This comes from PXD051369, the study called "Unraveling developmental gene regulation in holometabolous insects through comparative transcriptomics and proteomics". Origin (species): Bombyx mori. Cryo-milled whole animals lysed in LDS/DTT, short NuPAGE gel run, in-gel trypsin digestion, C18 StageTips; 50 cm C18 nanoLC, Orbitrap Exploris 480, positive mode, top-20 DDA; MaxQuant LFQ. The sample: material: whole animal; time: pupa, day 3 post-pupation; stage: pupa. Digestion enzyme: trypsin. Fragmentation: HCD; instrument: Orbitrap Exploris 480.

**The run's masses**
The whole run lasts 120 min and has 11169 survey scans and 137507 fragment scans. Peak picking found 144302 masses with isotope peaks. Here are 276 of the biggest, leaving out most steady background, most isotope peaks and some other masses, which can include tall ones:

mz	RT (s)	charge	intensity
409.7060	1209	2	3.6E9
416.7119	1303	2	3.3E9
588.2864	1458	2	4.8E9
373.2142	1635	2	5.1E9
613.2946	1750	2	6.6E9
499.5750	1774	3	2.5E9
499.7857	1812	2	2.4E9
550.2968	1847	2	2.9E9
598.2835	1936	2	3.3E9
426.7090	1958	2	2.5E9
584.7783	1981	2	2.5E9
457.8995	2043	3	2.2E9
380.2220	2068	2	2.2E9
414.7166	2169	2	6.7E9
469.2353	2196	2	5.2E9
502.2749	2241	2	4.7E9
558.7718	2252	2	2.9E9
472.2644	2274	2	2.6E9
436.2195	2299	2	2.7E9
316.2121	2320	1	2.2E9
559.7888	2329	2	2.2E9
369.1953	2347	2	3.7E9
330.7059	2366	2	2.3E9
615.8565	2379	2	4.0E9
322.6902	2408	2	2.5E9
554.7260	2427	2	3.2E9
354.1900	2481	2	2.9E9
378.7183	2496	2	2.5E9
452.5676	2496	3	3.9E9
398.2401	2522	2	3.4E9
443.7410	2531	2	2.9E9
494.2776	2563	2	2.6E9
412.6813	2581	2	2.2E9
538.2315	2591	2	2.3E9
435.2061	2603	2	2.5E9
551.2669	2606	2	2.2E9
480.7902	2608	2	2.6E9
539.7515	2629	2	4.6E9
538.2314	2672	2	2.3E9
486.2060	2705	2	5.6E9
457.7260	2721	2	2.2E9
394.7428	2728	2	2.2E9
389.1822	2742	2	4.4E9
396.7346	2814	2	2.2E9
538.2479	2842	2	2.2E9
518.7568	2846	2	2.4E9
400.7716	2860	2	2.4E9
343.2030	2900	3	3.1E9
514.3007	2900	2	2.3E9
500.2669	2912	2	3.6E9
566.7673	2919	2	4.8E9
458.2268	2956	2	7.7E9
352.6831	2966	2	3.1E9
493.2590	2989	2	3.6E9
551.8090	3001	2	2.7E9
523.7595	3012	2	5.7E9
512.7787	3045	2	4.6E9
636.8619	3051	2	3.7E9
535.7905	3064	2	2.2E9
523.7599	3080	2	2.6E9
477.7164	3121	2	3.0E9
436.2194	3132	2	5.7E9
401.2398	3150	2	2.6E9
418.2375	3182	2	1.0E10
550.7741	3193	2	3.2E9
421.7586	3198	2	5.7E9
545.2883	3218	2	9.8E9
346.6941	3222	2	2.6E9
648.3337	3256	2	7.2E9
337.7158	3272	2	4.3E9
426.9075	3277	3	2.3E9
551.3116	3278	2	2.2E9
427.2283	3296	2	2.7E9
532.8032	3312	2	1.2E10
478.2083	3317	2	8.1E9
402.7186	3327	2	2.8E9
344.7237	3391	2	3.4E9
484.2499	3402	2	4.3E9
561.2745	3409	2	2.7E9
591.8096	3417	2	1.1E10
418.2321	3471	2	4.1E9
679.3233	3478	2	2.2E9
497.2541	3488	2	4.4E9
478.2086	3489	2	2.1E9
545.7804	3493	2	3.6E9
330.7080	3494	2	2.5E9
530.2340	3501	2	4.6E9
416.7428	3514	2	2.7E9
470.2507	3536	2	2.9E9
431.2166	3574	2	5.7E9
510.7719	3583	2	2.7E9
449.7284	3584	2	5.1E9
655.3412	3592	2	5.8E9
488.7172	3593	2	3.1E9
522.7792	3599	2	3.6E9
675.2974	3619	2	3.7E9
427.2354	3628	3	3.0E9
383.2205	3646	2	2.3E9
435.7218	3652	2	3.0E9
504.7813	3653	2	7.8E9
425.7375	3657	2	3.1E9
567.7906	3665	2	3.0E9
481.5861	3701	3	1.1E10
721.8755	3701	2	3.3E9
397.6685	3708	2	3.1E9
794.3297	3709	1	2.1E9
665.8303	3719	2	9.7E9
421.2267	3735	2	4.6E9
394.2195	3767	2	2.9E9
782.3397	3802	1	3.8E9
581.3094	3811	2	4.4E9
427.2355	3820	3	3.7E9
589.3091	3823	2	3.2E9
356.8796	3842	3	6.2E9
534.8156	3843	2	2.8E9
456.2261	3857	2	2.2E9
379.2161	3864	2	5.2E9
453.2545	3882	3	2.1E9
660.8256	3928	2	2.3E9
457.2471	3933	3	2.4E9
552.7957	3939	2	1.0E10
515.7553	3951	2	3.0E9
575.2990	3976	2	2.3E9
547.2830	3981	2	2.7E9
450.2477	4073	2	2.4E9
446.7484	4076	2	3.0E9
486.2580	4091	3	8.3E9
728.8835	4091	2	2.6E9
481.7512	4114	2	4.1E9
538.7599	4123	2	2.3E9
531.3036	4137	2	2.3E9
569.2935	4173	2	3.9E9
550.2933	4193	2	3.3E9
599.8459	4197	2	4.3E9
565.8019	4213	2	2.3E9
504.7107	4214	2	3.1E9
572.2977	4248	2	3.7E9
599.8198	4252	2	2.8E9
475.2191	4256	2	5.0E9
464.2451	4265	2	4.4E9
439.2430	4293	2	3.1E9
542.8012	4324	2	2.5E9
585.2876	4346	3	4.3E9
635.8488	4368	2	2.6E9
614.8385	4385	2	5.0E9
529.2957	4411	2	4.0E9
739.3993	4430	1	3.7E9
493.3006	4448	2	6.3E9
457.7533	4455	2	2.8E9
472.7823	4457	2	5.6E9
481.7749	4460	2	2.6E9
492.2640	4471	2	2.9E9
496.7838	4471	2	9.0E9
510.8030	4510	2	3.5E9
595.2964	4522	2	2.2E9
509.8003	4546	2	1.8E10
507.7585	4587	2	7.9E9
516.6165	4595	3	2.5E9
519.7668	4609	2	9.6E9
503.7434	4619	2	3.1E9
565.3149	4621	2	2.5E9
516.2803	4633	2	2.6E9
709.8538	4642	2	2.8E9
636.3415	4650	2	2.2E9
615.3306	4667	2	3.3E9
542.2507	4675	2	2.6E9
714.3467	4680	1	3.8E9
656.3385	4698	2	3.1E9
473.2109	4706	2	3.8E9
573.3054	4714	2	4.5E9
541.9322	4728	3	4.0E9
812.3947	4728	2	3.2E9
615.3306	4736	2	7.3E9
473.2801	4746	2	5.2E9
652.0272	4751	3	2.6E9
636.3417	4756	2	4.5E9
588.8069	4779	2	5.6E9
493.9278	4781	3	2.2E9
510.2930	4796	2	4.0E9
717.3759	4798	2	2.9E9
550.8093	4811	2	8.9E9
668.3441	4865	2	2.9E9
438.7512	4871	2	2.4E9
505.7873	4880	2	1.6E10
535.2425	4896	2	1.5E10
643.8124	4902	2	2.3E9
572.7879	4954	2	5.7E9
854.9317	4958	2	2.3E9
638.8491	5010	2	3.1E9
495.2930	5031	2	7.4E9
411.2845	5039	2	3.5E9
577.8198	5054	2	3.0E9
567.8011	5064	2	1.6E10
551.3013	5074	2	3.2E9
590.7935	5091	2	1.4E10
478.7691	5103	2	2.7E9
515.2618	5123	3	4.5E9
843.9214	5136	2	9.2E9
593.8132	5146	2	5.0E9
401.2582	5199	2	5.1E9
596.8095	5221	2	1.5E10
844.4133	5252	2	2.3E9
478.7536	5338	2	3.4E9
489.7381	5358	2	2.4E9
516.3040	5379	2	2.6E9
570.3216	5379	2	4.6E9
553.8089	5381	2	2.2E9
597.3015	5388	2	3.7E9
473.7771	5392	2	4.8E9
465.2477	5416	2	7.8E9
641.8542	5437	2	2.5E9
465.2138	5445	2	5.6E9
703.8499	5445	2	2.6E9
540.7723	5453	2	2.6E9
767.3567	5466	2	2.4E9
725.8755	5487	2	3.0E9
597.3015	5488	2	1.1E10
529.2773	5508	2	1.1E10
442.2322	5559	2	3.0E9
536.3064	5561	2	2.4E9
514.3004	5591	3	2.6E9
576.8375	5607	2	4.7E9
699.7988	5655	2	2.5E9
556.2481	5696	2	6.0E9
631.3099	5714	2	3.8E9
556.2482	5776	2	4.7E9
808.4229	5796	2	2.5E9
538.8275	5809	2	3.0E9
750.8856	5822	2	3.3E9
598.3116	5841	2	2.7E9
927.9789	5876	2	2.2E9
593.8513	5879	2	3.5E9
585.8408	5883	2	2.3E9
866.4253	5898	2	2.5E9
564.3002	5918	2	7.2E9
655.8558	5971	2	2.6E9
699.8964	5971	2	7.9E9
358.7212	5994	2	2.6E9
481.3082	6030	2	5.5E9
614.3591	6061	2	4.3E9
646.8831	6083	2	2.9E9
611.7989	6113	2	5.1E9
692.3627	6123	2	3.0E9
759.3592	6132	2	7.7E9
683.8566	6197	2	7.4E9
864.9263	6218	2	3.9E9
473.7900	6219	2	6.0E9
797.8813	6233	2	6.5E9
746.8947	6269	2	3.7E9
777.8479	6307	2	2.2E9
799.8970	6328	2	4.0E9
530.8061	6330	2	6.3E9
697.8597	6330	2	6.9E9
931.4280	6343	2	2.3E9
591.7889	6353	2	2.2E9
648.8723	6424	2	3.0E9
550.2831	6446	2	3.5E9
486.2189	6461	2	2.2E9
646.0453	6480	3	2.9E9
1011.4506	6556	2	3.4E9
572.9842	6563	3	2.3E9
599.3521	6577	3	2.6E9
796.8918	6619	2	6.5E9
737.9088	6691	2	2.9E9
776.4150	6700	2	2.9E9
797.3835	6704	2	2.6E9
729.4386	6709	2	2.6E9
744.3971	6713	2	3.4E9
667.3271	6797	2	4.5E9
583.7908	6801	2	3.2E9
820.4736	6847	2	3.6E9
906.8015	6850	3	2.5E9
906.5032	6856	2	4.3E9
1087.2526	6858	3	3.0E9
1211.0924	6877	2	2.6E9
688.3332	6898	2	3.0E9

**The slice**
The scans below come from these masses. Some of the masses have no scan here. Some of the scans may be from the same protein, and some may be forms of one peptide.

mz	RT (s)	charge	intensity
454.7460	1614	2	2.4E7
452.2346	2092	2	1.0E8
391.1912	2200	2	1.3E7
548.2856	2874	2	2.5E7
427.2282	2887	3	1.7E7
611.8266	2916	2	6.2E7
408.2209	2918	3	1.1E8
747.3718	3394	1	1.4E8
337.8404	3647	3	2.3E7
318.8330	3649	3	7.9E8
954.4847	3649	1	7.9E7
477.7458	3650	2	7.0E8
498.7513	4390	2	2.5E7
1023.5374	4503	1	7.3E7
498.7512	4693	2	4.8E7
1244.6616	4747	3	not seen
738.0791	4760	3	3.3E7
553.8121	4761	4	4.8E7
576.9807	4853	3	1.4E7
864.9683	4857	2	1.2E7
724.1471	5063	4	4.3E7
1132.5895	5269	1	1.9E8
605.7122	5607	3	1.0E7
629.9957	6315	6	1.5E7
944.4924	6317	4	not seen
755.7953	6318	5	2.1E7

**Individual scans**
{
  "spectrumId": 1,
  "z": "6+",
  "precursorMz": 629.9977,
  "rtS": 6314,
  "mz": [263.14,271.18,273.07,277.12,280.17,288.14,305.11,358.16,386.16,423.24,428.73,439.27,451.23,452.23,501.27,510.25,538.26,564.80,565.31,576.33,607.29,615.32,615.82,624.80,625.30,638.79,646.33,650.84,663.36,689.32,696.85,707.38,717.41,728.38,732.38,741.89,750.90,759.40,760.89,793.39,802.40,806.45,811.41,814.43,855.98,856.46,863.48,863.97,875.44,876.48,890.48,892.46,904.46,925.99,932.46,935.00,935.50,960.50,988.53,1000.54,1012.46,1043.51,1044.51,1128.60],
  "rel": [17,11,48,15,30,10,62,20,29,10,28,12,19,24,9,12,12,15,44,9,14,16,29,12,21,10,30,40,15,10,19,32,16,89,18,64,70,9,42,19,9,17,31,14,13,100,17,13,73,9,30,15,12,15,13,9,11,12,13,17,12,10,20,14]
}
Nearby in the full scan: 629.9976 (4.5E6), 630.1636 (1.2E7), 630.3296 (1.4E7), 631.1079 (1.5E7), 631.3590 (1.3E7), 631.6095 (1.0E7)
Matches:
1) VDVHSSPAVVTHAISPLSAVWTGATYGAHSISHGHLL | very high, 99%
From: Putative cuticle protein (BmorCPH7, C0H6G3)
Labelled peaks:
m/z 750.90: b15^2+
m/z 741.89: b15-18^2+
m/z 760.89: y15^2+
m/z 650.84: b13^2+
m/z 707.38: b14^2+
m/z 811.41: y16^2+
m/z 890.48: b18-18^2+
m/z 646.33: y12^2+
m/z 625.30: b6
m/z 793.39: b8
m/z 451.23: b4
m/z 696.85: y13^2+
m/z 732.38: y14^2+
m/z 863.48: y8
m/z 1000.54: y9
m/z 615.32: b12^2+
m/z 564.80: y11^2+
m/z 663.36: y6
m/z 925.99: b19-18^2+
m/z 892.46: b9
m/z 1128.60: y11
m/z 607.29: b6-18
m/z 538.26: b5
m/z 904.46: y17^2+
m/z 439.27: y4
m/z 935.50: b19^2+ 13C
m/z 288.14: internal WT
m/z 423.24: y8-18^2+
m/z 802.40: y16-18^2+
m/z 576.33: y5
m/z 935.00: b19^2+

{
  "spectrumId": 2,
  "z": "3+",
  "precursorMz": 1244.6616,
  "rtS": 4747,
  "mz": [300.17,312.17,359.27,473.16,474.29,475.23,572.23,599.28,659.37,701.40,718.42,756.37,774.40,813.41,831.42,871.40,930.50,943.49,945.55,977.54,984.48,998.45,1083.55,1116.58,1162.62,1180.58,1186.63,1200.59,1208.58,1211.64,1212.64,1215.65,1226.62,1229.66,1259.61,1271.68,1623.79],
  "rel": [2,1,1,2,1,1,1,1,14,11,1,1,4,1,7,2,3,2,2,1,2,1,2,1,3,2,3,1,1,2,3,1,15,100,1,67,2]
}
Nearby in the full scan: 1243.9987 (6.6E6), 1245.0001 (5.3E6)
Matches: no peptide assigned

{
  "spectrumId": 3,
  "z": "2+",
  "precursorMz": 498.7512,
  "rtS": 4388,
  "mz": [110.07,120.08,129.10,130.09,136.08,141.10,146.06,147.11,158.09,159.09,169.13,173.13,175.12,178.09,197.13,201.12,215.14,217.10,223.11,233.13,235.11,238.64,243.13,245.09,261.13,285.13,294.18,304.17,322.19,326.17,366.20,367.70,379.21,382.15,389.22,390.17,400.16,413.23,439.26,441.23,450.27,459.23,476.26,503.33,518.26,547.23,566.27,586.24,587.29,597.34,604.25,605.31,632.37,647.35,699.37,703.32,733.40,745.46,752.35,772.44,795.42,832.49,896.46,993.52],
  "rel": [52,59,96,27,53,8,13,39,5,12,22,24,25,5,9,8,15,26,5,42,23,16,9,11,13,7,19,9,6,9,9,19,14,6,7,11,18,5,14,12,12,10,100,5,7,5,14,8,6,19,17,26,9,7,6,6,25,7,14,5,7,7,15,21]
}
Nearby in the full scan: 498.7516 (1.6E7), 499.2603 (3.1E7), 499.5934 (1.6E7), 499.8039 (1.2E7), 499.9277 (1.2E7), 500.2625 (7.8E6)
Matches:
1) [+42.0106]-GYHFGVFK | moderate, 70%
From: Voltage-dependent anion-selective channel protein 3 (101739703, A0A8R2APP9), if the peptide is right
Labelled peaks:
m/z 129.10: y1-18
m/z 120.08: Imm-F
m/z 136.08: Imm-Y
m/z 110.07: Imm-H
m/z 147.11: y1
m/z 130.09: y1-17
m/z 235.11: a2
m/z 367.70: y6^2+
m/z 597.34: y5
m/z 294.18: y2
m/z 400.16: b3
m/z 604.25: b5
m/z 441.23: internal HFGV
m/z 450.27: y4
m/z 245.09: b2-18
m/z 304.17: internal FGV
m/z 586.24: b5-18
m/z 703.32: b6
m/z 382.15: b3-18
m/z 547.23: b4

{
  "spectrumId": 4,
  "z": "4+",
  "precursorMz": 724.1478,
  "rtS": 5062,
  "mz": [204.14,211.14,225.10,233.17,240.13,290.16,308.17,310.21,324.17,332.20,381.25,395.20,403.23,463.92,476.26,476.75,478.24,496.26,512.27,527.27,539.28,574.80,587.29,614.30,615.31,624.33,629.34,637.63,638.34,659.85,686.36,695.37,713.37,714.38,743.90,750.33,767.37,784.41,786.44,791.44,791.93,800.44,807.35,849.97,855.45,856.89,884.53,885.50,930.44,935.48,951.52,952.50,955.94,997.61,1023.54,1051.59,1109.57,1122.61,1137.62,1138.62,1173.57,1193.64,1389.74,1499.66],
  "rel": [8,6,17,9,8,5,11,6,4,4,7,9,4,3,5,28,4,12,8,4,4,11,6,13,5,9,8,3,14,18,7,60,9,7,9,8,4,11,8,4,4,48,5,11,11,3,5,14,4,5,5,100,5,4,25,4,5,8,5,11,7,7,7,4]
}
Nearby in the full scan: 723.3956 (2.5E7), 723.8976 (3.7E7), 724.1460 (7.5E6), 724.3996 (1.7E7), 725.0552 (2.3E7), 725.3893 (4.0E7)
Matches:
1) HSVATPFVTHAVAAPIVAVAPAAVSHQSR at M+2 | very high, 99%
From: Putative cuticle protein (BmorCPH7, C0H6G3)
Labelled peaks:
m/z 952.50: y9
m/z 695.37: b14^2+
m/z 800.44: b16^2+
m/z 476.75: y9^2+
m/z 1023.54: y10
m/z 659.85: b13^2+
m/z 225.10: b2
m/z 638.34: y13-17^2+
m/z 885.50: b18^2+
m/z 614.30: y5
m/z 496.26: b15^3+
m/z 855.45: y8
m/z 849.97: b17^2+
m/z 308.17: internal HAV
m/z 784.41: y7
m/z 574.80: b11^2+
m/z 624.33: b12^2+
m/z 743.90: b15^2+
m/z 395.20: b4
m/z 713.37: y6
m/z 1122.61: y11
m/z 512.27: y10^2+
m/z 240.13: internal AAP
m/z 1389.74: b14
m/z 686.36: b14-18^2+
m/z 1193.64: y12
m/z 381.25: internal APIV
m/z 211.14: internal PI
m/z 310.21: internal PIV
m/z 539.28: b10^2+
m/z 527.27: y4
m/z 324.17: b3
m/z 478.24: b5-18
m/z 791.44: b16-18^2+
m/z 463.92: b14^3+

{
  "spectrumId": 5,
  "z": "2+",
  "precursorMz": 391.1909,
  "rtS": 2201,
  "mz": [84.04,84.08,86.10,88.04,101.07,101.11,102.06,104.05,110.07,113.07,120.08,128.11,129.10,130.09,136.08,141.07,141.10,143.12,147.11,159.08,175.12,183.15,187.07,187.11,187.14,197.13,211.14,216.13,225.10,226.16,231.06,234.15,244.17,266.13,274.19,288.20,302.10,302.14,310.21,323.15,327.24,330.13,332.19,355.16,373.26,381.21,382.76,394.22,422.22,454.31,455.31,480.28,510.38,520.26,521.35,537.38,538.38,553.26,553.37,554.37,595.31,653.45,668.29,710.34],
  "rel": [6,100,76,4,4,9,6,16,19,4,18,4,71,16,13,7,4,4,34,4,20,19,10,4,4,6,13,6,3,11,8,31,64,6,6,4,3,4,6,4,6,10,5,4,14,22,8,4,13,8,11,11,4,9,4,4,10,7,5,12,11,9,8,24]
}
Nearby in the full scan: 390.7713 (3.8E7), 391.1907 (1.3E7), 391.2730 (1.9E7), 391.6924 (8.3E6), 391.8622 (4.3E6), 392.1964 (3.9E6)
Matches:
1) AN[+0.9840]DVFSK | very high, 99%
From: Voltage-dependent anion-selective channel protein 3 (101739703, A0A8R2APP9)
Labelled peaks:
m/z 84.08: Imm-K-17
m/z 129.10: y1-18
m/z 147.11: y1
m/z 234.15: y2
m/z 710.34: y6
m/z 381.21: y3
m/z 120.08: Imm-F
m/z 130.09: y1-17
m/z 595.31: y5
m/z 480.28: y4
m/z 330.13: internal N[+0.9840]DV
m/z 187.07: b2
m/z 101.11: Imm-K
m/z 216.13: y2-18
m/z 159.08: a2
m/z 88.04: Imm-D
m/z 302.10: b3

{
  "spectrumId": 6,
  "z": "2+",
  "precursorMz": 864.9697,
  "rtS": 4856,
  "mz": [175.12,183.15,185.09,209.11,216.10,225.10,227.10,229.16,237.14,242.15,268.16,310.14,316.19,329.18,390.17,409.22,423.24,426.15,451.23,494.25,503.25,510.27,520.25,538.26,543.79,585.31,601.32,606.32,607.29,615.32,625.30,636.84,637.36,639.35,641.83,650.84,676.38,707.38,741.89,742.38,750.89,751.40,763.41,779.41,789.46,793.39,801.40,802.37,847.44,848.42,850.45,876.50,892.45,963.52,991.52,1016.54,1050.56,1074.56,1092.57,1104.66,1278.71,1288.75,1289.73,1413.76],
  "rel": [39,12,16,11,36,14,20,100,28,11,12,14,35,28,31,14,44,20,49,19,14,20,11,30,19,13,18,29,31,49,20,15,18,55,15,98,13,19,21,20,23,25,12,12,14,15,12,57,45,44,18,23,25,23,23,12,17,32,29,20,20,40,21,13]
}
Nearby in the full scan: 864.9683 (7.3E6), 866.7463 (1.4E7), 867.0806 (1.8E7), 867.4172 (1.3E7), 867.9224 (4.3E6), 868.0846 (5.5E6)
Relative to scan 1, the neutral mass is about 2046.02 Da lighter. Recurring here: scan 1's b5, b6, b8, b9, b12^2+, b13^2+, b14^2+ and b15^2+.
Matches:
1) VDVHSSPAVVTHAISPL | very high, 99%
From: Putative cuticle protein (BmorCPH7, C0H6G3)
Labelled peaks:
m/z 229.16: y2
m/z 650.84: b13^2+
m/z 451.23: b4
m/z 615.32: b12^2+
m/z 423.24: a4
m/z 316.19: y3
m/z 1074.56: b11-18
m/z 607.29: b6-18
m/z 538.26: b5
m/z 1092.57: b11
m/z 606.32: b12-18^2+
m/z 237.14: internal VH
m/z 751.40: b15^2+ 13C
m/z 892.45: b9
m/z 963.52: a10
m/z 750.89: b15^2+
m/z 991.52: b10
m/z 741.89: b15-18^2+
m/z 625.30: b6
m/z 1104.66: y11
m/z 1278.71: y13
m/z 510.27: a5
m/z 707.38: b14^2+
m/z 185.09: internal SP
m/z 641.83: b13-18^2+
m/z 793.39: b8
m/z 409.22: internal VTHA
m/z 225.10: internal HS
m/z 1413.76: b14
m/z 268.16: internal PAV
m/z 209.11: internal HA
m/z 520.25: b5-18

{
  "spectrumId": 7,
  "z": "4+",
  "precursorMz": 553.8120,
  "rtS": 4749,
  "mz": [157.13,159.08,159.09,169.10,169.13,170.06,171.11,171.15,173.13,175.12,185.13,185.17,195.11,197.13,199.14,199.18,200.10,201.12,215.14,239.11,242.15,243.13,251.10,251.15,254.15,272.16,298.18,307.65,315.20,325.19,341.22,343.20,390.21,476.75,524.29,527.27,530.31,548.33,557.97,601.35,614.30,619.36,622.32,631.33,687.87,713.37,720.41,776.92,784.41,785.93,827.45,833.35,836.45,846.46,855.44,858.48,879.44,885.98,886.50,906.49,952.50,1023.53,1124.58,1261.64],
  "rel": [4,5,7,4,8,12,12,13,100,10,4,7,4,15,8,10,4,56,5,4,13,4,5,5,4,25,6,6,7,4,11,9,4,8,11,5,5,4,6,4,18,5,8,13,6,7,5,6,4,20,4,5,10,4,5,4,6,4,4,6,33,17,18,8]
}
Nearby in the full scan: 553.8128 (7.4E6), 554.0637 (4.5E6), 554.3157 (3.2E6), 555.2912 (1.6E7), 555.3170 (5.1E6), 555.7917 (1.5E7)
Matches:
1) SLAAVVTPVLHTAPAAVSHQSR | very high, 99%
From: Putative cuticle protein (BmorCPH7, C0H6G3)
Labelled peaks:
m/z 173.13: a2
m/z 201.12: b2
m/z 952.50: y9
m/z 272.16: b3
m/z 785.93: y15^2+
m/z 1124.58: y11
m/z 614.30: y5
m/z 1023.53: y10
m/z 197.13: internal PV
m/z 631.33: y12^2+
m/z 171.15: internal VV-28
m/z 242.15: internal AAV
m/z 171.11: internal AV
m/z 524.29: y15^3+
m/z 341.22: internal AAVV
m/z 836.45: y16^2+
m/z 175.12: y1
m/z 343.20: b4
m/z 622.32: y12-18^2+
m/z 1261.64: y12
m/z 169.13: internal PV-28
m/z 199.14: internal VV
m/z 476.75: y9^2+
m/z 713.37: y6
m/z 315.20: a4
m/z 776.92: y15-18^2+
m/z 298.18: internal VTP
m/z 687.87: y13^2+
m/z 307.65: y5^2+
m/z 557.97: y16^3+
m/z 855.44: y8
m/z 527.27: y4
m/z 619.36: internal PVLHTA
m/z 251.15: internal LH
m/z 784.41: y7
m/z 254.15: b3-18
m/z 185.13: internal LA
m/z 885.98: y17^2+
m/z 390.21: y3
m/z 157.13: internal LA-28
m/z 239.11: internal HT
m/z 169.10: internal AP
m/z 827.45: y16-18^2+
m/z 325.19: b4-18

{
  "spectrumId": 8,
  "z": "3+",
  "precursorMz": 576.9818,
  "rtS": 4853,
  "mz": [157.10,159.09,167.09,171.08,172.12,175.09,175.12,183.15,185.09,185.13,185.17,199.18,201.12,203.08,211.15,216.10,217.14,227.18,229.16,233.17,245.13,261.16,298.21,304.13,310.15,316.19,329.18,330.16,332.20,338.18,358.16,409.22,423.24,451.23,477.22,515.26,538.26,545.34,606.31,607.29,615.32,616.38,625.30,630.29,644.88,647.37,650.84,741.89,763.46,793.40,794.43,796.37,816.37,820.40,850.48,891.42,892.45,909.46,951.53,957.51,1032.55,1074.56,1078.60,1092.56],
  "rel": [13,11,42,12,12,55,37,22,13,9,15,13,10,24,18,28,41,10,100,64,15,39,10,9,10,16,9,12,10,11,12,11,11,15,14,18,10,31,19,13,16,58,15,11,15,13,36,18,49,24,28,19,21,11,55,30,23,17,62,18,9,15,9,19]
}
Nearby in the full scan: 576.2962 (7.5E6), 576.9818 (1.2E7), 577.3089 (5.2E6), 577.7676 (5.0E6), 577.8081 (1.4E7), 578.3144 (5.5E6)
The same neutral mass as scan 6, at another charge and at about the same time. Recurring here: scan 6's b6, b8, b9, b11, b12^2+, b13^2+, y2 and y3.
Matches:
1) VDVHSSPAVVTHAISPL | very high, 99%
From: Putative cuticle protein (BmorCPH7, C0H6G3)
Labelled peaks:
m/z 229.16: y2
m/z 650.84: b13^2+
m/z 793.40: b8
m/z 892.45: b9
m/z 606.31: b12-18^2+
m/z 1092.56: b11
m/z 741.89: b15-18^2+
m/z 211.15: y2-18
m/z 316.19: y3
m/z 615.32: b12^2+
m/z 451.23: b4
m/z 625.30: b6
m/z 1074.56: b11-18
m/z 607.29: b6-18
m/z 338.18: internal VTH
m/z 423.24: a4
m/z 409.22: internal VTHA
m/z 538.26: b5
m/z 310.15: internal THA

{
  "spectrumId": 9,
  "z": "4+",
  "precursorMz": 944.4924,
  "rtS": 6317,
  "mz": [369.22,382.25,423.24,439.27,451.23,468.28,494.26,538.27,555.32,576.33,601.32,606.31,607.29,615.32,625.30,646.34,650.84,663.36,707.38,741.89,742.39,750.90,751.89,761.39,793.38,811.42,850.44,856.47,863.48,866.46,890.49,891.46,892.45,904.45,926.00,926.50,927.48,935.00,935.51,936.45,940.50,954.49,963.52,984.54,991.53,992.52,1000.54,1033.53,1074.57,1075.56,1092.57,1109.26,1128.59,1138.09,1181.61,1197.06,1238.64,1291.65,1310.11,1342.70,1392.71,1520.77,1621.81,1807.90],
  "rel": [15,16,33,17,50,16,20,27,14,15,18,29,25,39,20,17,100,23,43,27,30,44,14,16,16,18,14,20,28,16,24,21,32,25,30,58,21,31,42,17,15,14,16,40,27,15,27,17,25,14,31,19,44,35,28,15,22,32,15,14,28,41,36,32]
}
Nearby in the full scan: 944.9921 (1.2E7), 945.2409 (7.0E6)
The same neutral mass as scan 1, in a different charge state and at about the same time. Recurring here: that scan's y5, y6, y8, y9, y11, y12^2+, y16^2+ and y17^2+.
Matches:
1) VDVHSSPAVVTHAISPLSAVWTGATYGAHSISHGHLL | very high, 99%
From: Putative cuticle protein (BmorCPH7, C0H6G3)
Labelled peaks:
m/z 650.84: b13^2+
m/z 926.50: b19-18^2+ 13C
m/z 451.23: b4
m/z 750.90: b15^2+
m/z 1128.59: y11
m/z 707.38: b14^2+
m/z 935.51: b19^2+ 13C
m/z 1520.77: y15
m/z 984.54: b20^2+
m/z 615.32: b12^2+
m/z 1621.81: y16
m/z 1138.09: y22^2+
m/z 423.24: y8-18^2+
m/z 1807.90: y17
m/z 1291.65: y12
m/z 892.45: b9
m/z 1092.57: b11
m/z 935.00: b19^2+
m/z 926.00: b19-18^2+
m/z 742.39: b15-18^2+ 13C
m/z 606.31: b12-18^2+
m/z 1392.71: y13
m/z 863.48: y8
m/z 1181.61: y23^2+
m/z 991.53: b10
m/z 538.27: b5
m/z 1000.54: y9
m/z 741.89: b15-18^2+
m/z 1074.57: b11-18
m/z 904.45: y17^2+
m/z 607.29: b6-18
m/z 890.49: b18-18^2+
m/z 663.36: y6
m/z 625.30: b6
m/z 811.42: y16^2+
m/z 439.27: y4
m/z 646.34: y12^2+
m/z 382.25: y3
m/z 793.38: b8
m/z 468.28: internal PAVVT
m/z 369.22: internal AISP
m/z 576.33: y5
m/z 751.89: y15-18^2+

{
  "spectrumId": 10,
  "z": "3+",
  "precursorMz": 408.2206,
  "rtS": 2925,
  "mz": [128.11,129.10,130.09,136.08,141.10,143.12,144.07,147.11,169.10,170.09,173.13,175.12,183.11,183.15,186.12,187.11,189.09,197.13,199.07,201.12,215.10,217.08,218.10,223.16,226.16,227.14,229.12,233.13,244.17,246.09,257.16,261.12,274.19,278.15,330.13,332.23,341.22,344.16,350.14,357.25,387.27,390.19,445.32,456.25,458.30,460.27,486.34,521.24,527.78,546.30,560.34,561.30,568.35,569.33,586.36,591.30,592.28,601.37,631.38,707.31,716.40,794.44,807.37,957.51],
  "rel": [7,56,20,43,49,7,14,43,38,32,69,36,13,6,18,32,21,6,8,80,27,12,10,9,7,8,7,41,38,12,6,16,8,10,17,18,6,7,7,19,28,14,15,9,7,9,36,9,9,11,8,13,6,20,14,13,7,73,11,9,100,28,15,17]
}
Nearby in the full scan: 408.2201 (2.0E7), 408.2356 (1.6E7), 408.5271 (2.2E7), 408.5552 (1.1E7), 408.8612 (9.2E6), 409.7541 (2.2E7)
Matches:
1) APPYYADLGKK | very high, 99%
From: Voltage-dependent anion-selective channel protein 3 (101739703, A0A8R2APP9)
Labelled peaks:
m/z 129.10: y1-18
m/z 141.10: a2
m/z 147.11: y1
m/z 136.08: Imm-Y
m/z 169.10: b2
m/z 794.44: y7
m/z 130.09: y1-17
m/z 332.23: y3
m/z 957.51: y8
m/z 445.32: y4
m/z 631.38: y6
m/z 707.31: internal PPYYAD
m/z 521.24: internal PPYY
m/z 223.16: y4^2+
m/z 527.78: y9^2+
m/z 560.34: y5
m/z 592.28: b5
m/z 350.14: internal YAD
Probably co-isolated: VDDVLVR (2+), giving y1 175.12, b2 215.10, y2 274.19, b3 330.13, y3 387.27, y4 486.34, y5 601.37, y6 716.40

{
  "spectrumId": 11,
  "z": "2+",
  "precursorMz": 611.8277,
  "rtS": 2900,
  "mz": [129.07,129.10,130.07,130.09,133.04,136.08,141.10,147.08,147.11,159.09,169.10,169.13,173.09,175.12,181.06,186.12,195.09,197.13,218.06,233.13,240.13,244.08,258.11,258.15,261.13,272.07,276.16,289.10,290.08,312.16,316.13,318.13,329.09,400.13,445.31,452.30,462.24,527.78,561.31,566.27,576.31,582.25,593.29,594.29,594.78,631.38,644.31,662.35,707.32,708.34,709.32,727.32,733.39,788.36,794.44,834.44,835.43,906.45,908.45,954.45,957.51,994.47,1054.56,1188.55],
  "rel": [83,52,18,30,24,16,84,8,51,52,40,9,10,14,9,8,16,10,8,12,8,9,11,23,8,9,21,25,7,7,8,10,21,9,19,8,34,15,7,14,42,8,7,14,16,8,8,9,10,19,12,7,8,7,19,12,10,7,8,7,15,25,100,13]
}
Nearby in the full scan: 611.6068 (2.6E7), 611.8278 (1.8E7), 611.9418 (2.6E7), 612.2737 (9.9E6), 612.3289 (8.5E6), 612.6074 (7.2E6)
The same neutral mass as scan 10, in a different charge state and at about the same time. Shared peaks include scan 10's b2, y1, y4, y6, y7, y8 and y9^2+.
Matches:
1) APPYYADLGKK | very high, 99%
From: Voltage-dependent anion-selective channel protein 3 (101739703, A0A8R2APP9)
Labelled peaks:
m/z 1054.56: y9
m/z 141.10: a2
m/z 129.10: y1-18
m/z 147.11: y1
m/z 576.31: y10^2+
m/z 169.10: b2
m/z 130.09: y1-17
m/z 445.31: y4
m/z 794.44: y7
m/z 136.08: Imm-Y
m/z 957.51: y8
m/z 527.78: y9^2+
m/z 631.38: y6
Probably co-isolated: GAEC[+57.0215]GAVGHC[+57.0215]TATVWEK (3+), giving b2 129.07, b3 258.11, y2 276.16, y3 462.24, y4 561.31, y5 662.35, y6 733.39, y7 834.44, y8 994.47, y10 1188.55

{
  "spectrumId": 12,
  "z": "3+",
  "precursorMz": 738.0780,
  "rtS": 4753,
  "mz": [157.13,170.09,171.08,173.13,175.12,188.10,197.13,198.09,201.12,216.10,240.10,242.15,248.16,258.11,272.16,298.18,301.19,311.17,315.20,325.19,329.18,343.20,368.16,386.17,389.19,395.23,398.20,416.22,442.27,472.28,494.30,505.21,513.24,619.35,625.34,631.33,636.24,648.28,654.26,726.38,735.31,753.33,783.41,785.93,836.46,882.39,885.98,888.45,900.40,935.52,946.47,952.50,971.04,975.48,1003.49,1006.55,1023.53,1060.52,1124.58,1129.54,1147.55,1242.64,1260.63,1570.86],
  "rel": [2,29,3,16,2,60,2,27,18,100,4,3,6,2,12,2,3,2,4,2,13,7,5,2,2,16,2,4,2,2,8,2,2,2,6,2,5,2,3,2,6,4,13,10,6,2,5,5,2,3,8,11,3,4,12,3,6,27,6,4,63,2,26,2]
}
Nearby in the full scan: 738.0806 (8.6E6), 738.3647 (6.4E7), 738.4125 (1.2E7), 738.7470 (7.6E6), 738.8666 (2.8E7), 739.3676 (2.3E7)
The same neutral mass as scan 7, at another charge and at about the same time. Shared peaks include that scan's y1, y9, y10, y11, y12^2+, y15^2+, y16^2+ and y17^2+.
Matches:
1) SLAAVVTPVLHTAPAAVSHQSR | very high, 99%
From: Putative cuticle protein (BmorCPH7, C0H6G3)
Labelled peaks:
m/z 201.12: b2
m/z 173.13: a2
m/z 272.16: b3
m/z 952.50: y9
m/z 785.93: y15^2+
m/z 343.20: b4
m/z 1124.58: y11
m/z 1023.53: y10
m/z 836.46: y16^2+
m/z 885.98: y17^2+
m/z 315.20: a4
m/z 935.52: y18^2+
m/z 971.04: y19^2+
m/z 1006.55: y20^2+
m/z 631.33: y12^2+
m/z 175.12: y1
m/z 442.27: b5
m/z 1570.86: y15
m/z 325.19: b4-18
Probably co-isolated: EQQISPGDFPDIK (2+), giving b2 258.11, b3 386.17, y4 472.28, y5 619.35, y8 888.45, y9 975.48

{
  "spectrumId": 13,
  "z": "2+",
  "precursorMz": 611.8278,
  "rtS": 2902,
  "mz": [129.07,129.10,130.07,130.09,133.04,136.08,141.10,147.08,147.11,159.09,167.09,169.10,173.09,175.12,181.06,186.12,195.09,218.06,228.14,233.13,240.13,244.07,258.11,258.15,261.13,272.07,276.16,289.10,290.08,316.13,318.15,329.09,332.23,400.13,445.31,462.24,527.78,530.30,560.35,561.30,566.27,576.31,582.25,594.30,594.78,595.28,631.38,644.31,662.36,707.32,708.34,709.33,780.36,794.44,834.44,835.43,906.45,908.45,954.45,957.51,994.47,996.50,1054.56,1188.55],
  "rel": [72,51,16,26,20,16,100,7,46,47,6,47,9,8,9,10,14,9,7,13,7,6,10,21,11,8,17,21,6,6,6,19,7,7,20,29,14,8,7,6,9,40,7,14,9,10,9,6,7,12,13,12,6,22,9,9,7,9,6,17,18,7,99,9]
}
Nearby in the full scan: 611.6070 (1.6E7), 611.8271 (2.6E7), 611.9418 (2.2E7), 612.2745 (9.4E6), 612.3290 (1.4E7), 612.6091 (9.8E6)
The same precursor as scan 11 and at about the same time. Recurring here: that scan's y1, y4, y6, y7, y8, y9, y9^2+ and y10^2+.
Matches:
1) APPYYADLGKK | very high, 99%
From: Voltage-dependent anion-selective channel protein 3 (101739703, A0A8R2APP9)
Labelled peaks:
m/z 141.10: a2
m/z 1054.56: y9
m/z 129.10: y1-18
m/z 169.10: b2
m/z 147.11: y1
m/z 576.31: y10^2+
m/z 130.09: y1-17
m/z 794.44: y7
m/z 445.31: y4
m/z 957.51: y8
m/z 136.08: Imm-Y
m/z 527.78: y9^2+
m/z 233.13: internal PY-28
m/z 261.13: internal PY
m/z 186.12: internal GK
m/z 631.38: y6
m/z 560.35: y5
m/z 332.23: y3
Probably co-isolated: GAEC[+57.0215]GAVGHC[+57.0215]TATVWEK (3+), giving b2 129.07, b3 258.11, y2 276.16, y3 462.24, y4 561.30, y5 662.36, y7 834.44, y8 994.47, y10 1188.55

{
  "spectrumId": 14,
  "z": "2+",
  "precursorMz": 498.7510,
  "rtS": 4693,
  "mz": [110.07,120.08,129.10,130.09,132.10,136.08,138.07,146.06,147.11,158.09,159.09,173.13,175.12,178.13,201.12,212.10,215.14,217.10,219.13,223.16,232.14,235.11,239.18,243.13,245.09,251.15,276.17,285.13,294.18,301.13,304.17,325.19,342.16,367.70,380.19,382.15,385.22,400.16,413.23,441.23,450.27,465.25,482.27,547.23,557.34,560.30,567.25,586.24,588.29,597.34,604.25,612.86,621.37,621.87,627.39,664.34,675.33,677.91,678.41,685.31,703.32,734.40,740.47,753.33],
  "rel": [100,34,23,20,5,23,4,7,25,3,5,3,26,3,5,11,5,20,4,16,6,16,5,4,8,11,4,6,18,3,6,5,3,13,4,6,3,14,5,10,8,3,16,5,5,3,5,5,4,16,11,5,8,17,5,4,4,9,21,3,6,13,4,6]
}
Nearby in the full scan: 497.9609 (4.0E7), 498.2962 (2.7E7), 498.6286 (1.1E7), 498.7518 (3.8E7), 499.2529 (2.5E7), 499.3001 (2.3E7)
Matches:
1) [+42.0106]-GYHFGVFK | high, 85%
From: Voltage-dependent anion-selective channel protein 3 (101739703, A0A8R2APP9)
Labelled peaks:
m/z 110.07: Imm-H
m/z 120.08: Imm-F
m/z 147.11: y1
m/z 129.10: y1-18
m/z 136.08: Imm-Y
m/z 130.09: y1-17
m/z 294.18: y2
m/z 235.11: a2
m/z 597.34: y5
m/z 400.16: b3
m/z 734.40: y6
m/z 367.70: y6^2+
m/z 604.25: b5
m/z 441.23: internal HFGV
m/z 450.27: y4
m/z 245.09: b2-18
m/z 304.17: internal FGV
m/z 703.32: b6
m/z 285.13: internal HF
m/z 382.15: b3-18
m/z 586.24: b5-18
m/z 547.23: b4
m/z 276.17: y2-18
m/z 675.33: a6
m/z 301.13: internal YH
m/z 342.16: internal HFG
m/z 685.31: b6-18

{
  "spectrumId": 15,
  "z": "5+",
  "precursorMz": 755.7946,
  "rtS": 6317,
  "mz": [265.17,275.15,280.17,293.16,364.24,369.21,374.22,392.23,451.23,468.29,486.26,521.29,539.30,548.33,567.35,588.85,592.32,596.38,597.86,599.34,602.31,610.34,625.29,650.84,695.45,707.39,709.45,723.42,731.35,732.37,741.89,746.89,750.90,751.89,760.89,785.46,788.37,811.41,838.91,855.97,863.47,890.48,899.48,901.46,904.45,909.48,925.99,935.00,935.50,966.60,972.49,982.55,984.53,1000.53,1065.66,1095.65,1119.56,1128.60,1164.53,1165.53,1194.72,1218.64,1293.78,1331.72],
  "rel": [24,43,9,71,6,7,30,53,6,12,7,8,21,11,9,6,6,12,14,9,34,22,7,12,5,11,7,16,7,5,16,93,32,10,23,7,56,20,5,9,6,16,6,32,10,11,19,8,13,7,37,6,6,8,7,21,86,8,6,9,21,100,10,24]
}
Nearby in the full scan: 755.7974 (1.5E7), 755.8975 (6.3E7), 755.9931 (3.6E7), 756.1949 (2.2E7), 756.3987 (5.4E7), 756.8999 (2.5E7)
Same neutral mass as scan 9, at another charge and at about the same time. Recurring here: that scan's b15^2+, b19^2+, b20^2+, y8, y9, y11, y16^2+ and y17^2+.
Matches:
1) VDVHSSPAVVTHAISPLSAVWTGATYGAHSISHGHLL | high, 90%
From: Putative cuticle protein (BmorCPH7, C0H6G3)
Labelled peaks:
m/z 750.90: b15^2+
m/z 760.89: y15^2+
m/z 811.41: y16^2+
m/z 925.99: b19-18^2+
m/z 890.48: b18-18^2+
m/z 741.89: b15-18^2+
m/z 935.50: b19^2+ 13C
m/z 650.84: b13^2+
m/z 707.39: b14^2+
m/z 751.89: y15-18^2+
m/z 904.45: y17^2+
m/z 855.97: b17^2+
m/z 935.00: b19^2+
m/z 1000.53: y9
m/z 1128.60: y11
m/z 625.29: b6
m/z 984.53: b20^2+
m/z 899.48: b18^2+
m/z 451.23: b4
m/z 863.47: y8
m/z 364.24: y3-18
m/z 732.37: y14^2+

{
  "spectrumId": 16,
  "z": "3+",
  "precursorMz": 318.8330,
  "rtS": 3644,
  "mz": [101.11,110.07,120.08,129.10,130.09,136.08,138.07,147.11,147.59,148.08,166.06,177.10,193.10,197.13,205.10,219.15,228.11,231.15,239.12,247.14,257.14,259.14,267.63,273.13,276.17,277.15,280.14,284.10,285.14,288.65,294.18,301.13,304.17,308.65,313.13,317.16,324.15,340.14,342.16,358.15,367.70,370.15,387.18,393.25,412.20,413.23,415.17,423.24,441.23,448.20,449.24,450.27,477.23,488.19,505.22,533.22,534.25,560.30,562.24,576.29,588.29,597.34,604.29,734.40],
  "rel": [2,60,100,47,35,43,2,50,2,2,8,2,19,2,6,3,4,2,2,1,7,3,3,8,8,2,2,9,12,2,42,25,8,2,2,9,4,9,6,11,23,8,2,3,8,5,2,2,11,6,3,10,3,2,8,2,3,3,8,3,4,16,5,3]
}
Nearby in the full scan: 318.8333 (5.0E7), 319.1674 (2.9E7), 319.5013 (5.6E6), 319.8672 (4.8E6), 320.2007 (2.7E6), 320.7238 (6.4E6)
Relative to scan 14, the neutral mass is about 42.01 Da lighter. Recurring here: scan 14's y1, y2, y4, y5, y6 and y6^2+. Moved by the same mass: that scan's b3 to 358.15, b4 to 505.22, b5 to 562.24.
Matches:
1) GYHFGVFK | very high, 99%
From: Voltage-dependent anion-selective channel protein 3 (101739703, A0A8R2APP9)
Labelled peaks:
m/z 120.08: Imm-F
m/z 110.07: Imm-H
m/z 147.11: y1
m/z 129.10: y1-18
m/z 136.08: Imm-Y
m/z 294.18: y2
m/z 130.09: y1-17
m/z 301.13: internal YH
m/z 367.70: y6^2+
m/z 193.10: a2
m/z 597.34: y5
m/z 285.14: internal HF
m/z 358.15: b3
m/z 441.23: internal HFGV
m/z 450.27: y4
m/z 340.14: b3-18
m/z 273.13: internal YH-28
m/z 304.17: internal FGV
m/z 562.24: b5
m/z 505.22: b4
m/z 276.17: y2-18
m/z 257.14: internal HF-28
m/z 205.10: internal FG
m/z 342.16: internal HFG
m/z 448.20: internal YHF
m/z 393.25: y3
m/z 534.25: a5
m/z 219.15: internal VF-28
m/z 734.40: y6
m/z 449.24: y7^2+
m/z 477.23: a4
m/z 101.11: Imm-K
m/z 147.59: y2^2+
m/z 197.13: y3^2+
m/z 177.10: internal FG-28
m/z 247.14: internal VF

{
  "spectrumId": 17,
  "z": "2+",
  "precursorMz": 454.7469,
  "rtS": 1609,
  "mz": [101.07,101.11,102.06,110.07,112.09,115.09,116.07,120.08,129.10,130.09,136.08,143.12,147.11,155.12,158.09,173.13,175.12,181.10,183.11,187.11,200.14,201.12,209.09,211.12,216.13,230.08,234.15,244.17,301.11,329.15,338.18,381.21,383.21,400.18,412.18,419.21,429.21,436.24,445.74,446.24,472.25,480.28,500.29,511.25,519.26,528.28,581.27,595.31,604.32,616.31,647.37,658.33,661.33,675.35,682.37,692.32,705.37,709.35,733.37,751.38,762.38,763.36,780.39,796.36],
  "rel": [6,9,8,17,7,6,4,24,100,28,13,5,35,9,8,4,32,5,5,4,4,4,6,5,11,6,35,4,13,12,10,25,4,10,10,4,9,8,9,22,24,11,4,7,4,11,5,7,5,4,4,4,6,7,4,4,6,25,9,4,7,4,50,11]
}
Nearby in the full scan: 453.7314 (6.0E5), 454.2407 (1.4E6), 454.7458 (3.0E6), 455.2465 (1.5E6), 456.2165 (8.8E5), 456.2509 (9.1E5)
Relative to scan 5, this peptide measures about 127.11 Da heavier. The peaks in common include scan 5's y1, y2, y3, y4 and y5. Moved by the same mass: that scan's b3 to 429.21 (b4 here).
Matches:
1) KANDVFSK | very high, 99%
From: Voltage-dependent anion-selective channel protein 3 (101739703, A0A8R2APP9)
Labelled peaks:
m/z 129.10: y1-18
m/z 780.39: y7
m/z 147.11: y1
m/z 234.15: y2
m/z 130.09: y1-17
m/z 381.21: y3
m/z 709.35: y6
m/z 120.08: Imm-F
m/z 446.24: precursor-17^2+
m/z 301.11: internal AND
m/z 329.15: internal NDV
m/z 480.28: y4
m/z 216.13: y2-18
m/z 528.28: b5
m/z 400.18: internal ANDV
m/z 412.18: b4-17
m/z 101.11: a1
m/z 445.74: precursor-18^2+
m/z 429.21: b4
m/z 675.35: b6
m/z 511.25: b5-17
m/z 762.38: b7
m/z 595.31: y5
m/z 230.08: internal ND
m/z 183.11: b2-17
m/z 763.36: y7-17
m/z 658.33: b6-17
m/z 692.32: y6-17
m/z 200.14: b2

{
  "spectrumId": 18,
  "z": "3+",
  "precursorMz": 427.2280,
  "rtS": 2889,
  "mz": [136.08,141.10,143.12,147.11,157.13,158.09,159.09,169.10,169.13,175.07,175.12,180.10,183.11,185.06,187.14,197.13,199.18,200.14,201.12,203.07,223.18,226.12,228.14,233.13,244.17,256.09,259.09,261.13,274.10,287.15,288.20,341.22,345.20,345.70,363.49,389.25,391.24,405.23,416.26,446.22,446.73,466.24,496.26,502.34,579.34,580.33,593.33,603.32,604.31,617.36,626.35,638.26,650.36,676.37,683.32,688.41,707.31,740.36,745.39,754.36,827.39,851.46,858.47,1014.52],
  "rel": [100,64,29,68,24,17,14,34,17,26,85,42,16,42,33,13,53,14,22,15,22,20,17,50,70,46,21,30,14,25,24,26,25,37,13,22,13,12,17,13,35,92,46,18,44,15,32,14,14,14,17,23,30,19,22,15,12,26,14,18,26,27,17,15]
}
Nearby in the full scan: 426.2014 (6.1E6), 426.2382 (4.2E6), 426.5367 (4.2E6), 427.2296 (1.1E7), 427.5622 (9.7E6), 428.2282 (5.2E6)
Against scan 13, the neutral mass is about 57.02 Da heavier. Shared peaks include scan 13's b2 and y1. Moved by the same mass: that scan's y3 to 389.25, y4 to 502.34, y5 to 617.36, y7 to 851.46, y8 to 1014.52.
Matches:
1) APPYYADLGK[+57.0215]K | moderate, 70%
From: Voltage-dependent anion-selective channel protein 3 (101739703, A0A8R2APP9), if the peptide is right
Labelled peaks:
m/z 136.08: Imm-Y
m/z 147.11: y1
m/z 141.10: a2
m/z 169.10: b2
m/z 851.46: y7
m/z 389.25: y3
m/z 502.34: y4
m/z 1014.52: y8
m/z 617.36: y5
m/z 707.31: internal PPYYAD

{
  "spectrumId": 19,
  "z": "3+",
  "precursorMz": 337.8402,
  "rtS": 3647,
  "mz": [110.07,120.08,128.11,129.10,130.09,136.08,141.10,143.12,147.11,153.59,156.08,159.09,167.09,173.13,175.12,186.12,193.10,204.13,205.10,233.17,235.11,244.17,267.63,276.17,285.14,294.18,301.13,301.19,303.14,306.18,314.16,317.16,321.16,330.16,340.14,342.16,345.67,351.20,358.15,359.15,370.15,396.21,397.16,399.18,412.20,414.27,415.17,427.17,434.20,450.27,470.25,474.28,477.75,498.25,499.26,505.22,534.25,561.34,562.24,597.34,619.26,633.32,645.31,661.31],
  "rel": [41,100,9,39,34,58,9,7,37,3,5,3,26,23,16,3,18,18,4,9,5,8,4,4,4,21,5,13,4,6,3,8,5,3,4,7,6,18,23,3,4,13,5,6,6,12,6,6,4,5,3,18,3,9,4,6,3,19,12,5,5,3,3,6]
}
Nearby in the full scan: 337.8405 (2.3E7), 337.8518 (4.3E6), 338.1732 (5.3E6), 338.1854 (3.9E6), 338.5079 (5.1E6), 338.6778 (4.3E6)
Against scan 16, this peptide measures about 57.02 Da heavier. Recurring here: scan 16's y1, y2, y4 and y5. Shifted by that mass, divided by the ion's charge: scan 16's b3 to 415.17, b4 to 562.24, b5 to 619.26, y6^2+ to 396.21, y7^2+ to 477.75.
Matches:
1) GYH[+57.0215]FGVFK | moderate, 75%
From: Voltage-dependent anion-selective channel protein 3 (101739703, A0A8R2APP9), if the peptide is right
Labelled peaks:
m/z 120.08: Imm-F
m/z 136.08: Imm-Y
m/z 110.07: Imm-H
m/z 129.10: y1-18
m/z 147.11: y1
m/z 130.09: y1-17
m/z 358.15: internal YH[+57.0215]
m/z 294.18: y2
m/z 193.10: a2
m/z 396.21: y6^2+
m/z 562.24: b4
m/z 498.25: internal H[+57.0215]FGV
m/z 342.16: internal H[+57.0215]F
m/z 415.17: b3
m/z 399.18: internal H[+57.0215]FG
m/z 505.22: internal YH[+57.0215]F
m/z 397.16: b3-18
m/z 619.26: b5
m/z 301.13: b5-18^2+
m/z 597.34: y5
m/z 450.27: y4
m/z 276.17: y2-18
m/z 205.10: internal FG
m/z 314.16: internal H[+57.0215]F-28
m/z 534.25: a4
m/z 477.75: y7^2+
m/z 330.16: internal YH[+57.0215]-28

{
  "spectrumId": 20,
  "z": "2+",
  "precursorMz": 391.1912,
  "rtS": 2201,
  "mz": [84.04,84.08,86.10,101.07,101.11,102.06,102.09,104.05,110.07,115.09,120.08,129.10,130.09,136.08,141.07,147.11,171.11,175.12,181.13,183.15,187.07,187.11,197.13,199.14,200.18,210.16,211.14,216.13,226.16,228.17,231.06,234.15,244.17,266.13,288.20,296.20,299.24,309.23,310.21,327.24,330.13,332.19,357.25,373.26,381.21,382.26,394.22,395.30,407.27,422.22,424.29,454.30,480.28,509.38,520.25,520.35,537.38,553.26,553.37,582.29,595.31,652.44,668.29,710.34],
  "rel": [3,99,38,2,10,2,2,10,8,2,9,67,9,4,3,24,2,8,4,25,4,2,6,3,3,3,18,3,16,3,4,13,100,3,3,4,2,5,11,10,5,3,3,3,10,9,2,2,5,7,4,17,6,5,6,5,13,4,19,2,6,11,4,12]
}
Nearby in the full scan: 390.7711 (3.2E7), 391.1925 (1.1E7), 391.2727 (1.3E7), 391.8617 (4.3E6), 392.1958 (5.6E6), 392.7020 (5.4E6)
The same precursor as scan 5 and at about the same time. The peaks in common include that scan's b2, y1, y2, y3, y4, y5 and y6.
Matches:
1) AN[+0.9840]DVFSK | high, 90%
From: Voltage-dependent anion-selective channel protein 3 (101739703, A0A8R2APP9)
Labelled peaks:
m/z 84.08: Imm-K-17
m/z 129.10: y1-18
m/z 147.11: y1
m/z 234.15: y2
m/z 710.34: y6
m/z 101.11: Imm-K
m/z 381.21: y3
m/z 130.09: y1-17
m/z 120.08: Imm-F
m/z 595.31: y5
m/z 480.28: y4
m/z 187.07: b2
m/z 216.13: y2-18

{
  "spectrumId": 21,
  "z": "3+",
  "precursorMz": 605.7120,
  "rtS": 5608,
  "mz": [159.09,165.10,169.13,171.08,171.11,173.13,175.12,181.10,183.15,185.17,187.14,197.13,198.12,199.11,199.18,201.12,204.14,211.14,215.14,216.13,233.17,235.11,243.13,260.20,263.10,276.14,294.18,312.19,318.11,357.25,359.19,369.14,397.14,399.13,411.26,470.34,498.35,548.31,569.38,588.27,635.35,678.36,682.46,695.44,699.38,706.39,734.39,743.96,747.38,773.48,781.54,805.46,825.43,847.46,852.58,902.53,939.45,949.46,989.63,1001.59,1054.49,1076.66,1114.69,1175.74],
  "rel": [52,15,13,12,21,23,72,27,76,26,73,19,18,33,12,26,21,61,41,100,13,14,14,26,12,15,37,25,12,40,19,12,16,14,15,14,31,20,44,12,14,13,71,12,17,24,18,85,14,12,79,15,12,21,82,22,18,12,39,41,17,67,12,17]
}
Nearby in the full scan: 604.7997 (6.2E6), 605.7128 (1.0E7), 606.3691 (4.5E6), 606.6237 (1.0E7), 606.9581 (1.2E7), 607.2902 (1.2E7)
Matches:
1) ISKPTLVSHAVIAPILR | very high, 99%
From: Putative cuticle protein (BmorCPH7, C0H6G3)
Labelled peaks:
m/z 743.96: y14^2+
m/z 852.58: y8
m/z 781.54: y7
m/z 175.12: y1
m/z 682.46: y6
m/z 1076.66: y10
m/z 569.38: y5
m/z 989.63: y9
m/z 498.35: y4
m/z 201.12: b2
m/z 312.19: b3-17
m/z 173.13: a2
m/z 1175.74: y11
m/z 411.26: internal PTLV
m/z 635.35: internal PTLVSH
m/z 695.44: y13^2+

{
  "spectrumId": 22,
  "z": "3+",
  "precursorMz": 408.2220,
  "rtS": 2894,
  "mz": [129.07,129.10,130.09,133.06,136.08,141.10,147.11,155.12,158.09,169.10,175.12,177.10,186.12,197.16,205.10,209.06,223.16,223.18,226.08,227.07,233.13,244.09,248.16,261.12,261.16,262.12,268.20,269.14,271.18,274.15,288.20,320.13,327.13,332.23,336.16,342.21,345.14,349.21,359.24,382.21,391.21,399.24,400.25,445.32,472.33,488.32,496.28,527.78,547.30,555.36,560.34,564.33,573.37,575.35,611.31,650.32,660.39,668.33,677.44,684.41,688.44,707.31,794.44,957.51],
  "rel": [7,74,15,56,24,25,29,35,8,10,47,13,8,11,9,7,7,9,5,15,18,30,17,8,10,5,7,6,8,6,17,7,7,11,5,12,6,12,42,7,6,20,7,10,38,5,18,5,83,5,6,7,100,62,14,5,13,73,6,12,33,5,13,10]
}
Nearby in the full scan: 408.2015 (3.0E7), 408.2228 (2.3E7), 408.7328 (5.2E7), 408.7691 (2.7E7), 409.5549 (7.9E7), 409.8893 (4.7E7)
Same neutral mass as scan 13, in a different charge state and at about the same time. Recurring here: that scan's b2, y1, y3, y4, y5, y7, y8 and y9^2+.
Matches:
1) APPYYADLGKK | high, 90%
From: Voltage-dependent anion-selective channel protein 3 (101739703, A0A8R2APP9)
Labelled peaks:
m/z 129.10: y1-18
m/z 147.11: y1
m/z 141.10: a2
m/z 136.08: Imm-Y
m/z 130.09: y1-17
m/z 794.44: y7
m/z 332.23: y3
m/z 169.10: b2
m/z 957.51: y8
m/z 445.32: y4
m/z 560.34: y5
m/z 527.78: y9^2+
Probably co-isolated: FGDFTTK (2+), giving b2 205.10, y2 248.16, b3 320.13, y3 349.21, y4 496.28, y5 611.31, y6 668.33

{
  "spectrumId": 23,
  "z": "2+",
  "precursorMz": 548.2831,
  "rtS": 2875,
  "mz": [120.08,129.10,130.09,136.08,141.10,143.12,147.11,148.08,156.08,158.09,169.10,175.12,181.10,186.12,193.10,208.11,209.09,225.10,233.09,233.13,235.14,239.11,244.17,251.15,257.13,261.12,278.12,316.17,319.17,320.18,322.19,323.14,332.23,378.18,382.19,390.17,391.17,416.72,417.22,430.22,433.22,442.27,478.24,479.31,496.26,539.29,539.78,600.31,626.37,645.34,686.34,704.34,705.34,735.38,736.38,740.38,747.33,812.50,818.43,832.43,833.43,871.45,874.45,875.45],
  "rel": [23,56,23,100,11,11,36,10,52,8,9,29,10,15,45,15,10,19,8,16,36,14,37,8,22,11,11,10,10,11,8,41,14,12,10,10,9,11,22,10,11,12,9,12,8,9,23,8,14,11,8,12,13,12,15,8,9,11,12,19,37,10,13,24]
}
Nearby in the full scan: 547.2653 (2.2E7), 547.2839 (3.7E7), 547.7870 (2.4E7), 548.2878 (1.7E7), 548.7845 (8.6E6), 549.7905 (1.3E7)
Matches:
1) HSVATPFVTH | very high, 98%
From: Putative cuticle protein (BmorCPH7, C0H6G3)
Labelled peaks:
m/z 156.08: y1
m/z 120.08: Imm-F
m/z 257.13: y2
m/z 225.10: b2
m/z 239.11: y2-18
m/z 871.45: y8
m/z 478.24: b5-18
m/z 600.31: y5
m/z 496.26: b5
m/z 740.38: b7

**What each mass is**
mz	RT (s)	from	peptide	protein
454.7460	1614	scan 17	KANDVFSK	Voltage-dependent anion-selective channel protein 3 (A0A8R2APP9)
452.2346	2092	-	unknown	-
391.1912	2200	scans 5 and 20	AN[+0.9840]DVFSK	Voltage-dependent anion-selective channel protein 3 (A0A8R2APP9)
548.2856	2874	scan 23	HSVATPFVTH	BmorCPH7
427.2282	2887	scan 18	APPYYADLGK[+57.0215]K (uncertain)	Voltage-dependent anion-selective channel protein 3 (A0A8R2APP9), if the peptide is right
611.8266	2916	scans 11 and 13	APPYYADLGKK	Voltage-dependent anion-selective channel protein 3 (A0A8R2APP9)
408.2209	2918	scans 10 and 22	APPYYADLGKK	Voltage-dependent anion-selective channel protein 3 (A0A8R2APP9)
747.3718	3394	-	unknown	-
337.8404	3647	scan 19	GYH[+57.0215]FGVFK (uncertain)	Voltage-dependent anion-selective channel protein 3 (A0A8R2APP9), if the peptide is right
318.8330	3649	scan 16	GYHFGVFK	Voltage-dependent anion-selective channel protein 3 (A0A8R2APP9)
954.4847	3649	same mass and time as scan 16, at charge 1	GYHFGVFK	Voltage-dependent anion-selective channel protein 3 (A0A8R2APP9)
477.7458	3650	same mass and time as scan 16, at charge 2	GYHFGVFK	Voltage-dependent anion-selective channel protein 3 (A0A8R2APP9)
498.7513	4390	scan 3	[+42.0106]-GYHFGVFK (uncertain)	Voltage-dependent anion-selective channel protein 3 (A0A8R2APP9), if the peptide is right
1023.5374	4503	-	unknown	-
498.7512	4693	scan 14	[+42.0106]-GYHFGVFK	Voltage-dependent anion-selective channel protein 3 (A0A8R2APP9)
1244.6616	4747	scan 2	unknown	-
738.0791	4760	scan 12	SLAAVVTPVLHTAPAAVSHQSR	BmorCPH7
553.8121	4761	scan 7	SLAAVVTPVLHTAPAAVSHQSR	BmorCPH7
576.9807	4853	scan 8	VDVHSSPAVVTHAISPL	BmorCPH7
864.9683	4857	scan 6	VDVHSSPAVVTHAISPL	BmorCPH7
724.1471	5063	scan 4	HSVATPFVTHAVAAPIVAVAPAAVSHQSR at M+2	BmorCPH7
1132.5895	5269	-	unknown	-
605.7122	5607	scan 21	ISKPTLVSHAVIAPILR	BmorCPH7
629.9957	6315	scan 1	VDVHSSPAVVTHAISPLSAVWTGATYGAHSISHGHLL	BmorCPH7
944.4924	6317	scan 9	VDVHSSPAVVTHAISPLSAVWTGATYGAHSISHGHLL	BmorCPH7
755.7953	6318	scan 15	VDVHSSPAVVTHAISPLSAVWTGATYGAHSISHGHLL	BmorCPH7

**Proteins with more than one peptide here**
- Scans 1, 4, 6, 7, 8, 9, 12, 15, 21 and 23: 6 peptides of Putative cuticle protein (BmorCPH7, C0H6G3). These scans cover residues 153-235 and 239-260 of its 306 residues.
- Scans 5, 10, 11, 13, 14, 16, 17, 20 and 22: 4 peptides of Voltage-dependent anion-selective channel protein 3 (101739703, A0A8R2APP9). These scans cover residues 86-111 of its 366 residues. Scans 3, 18 and 19 may belong here too.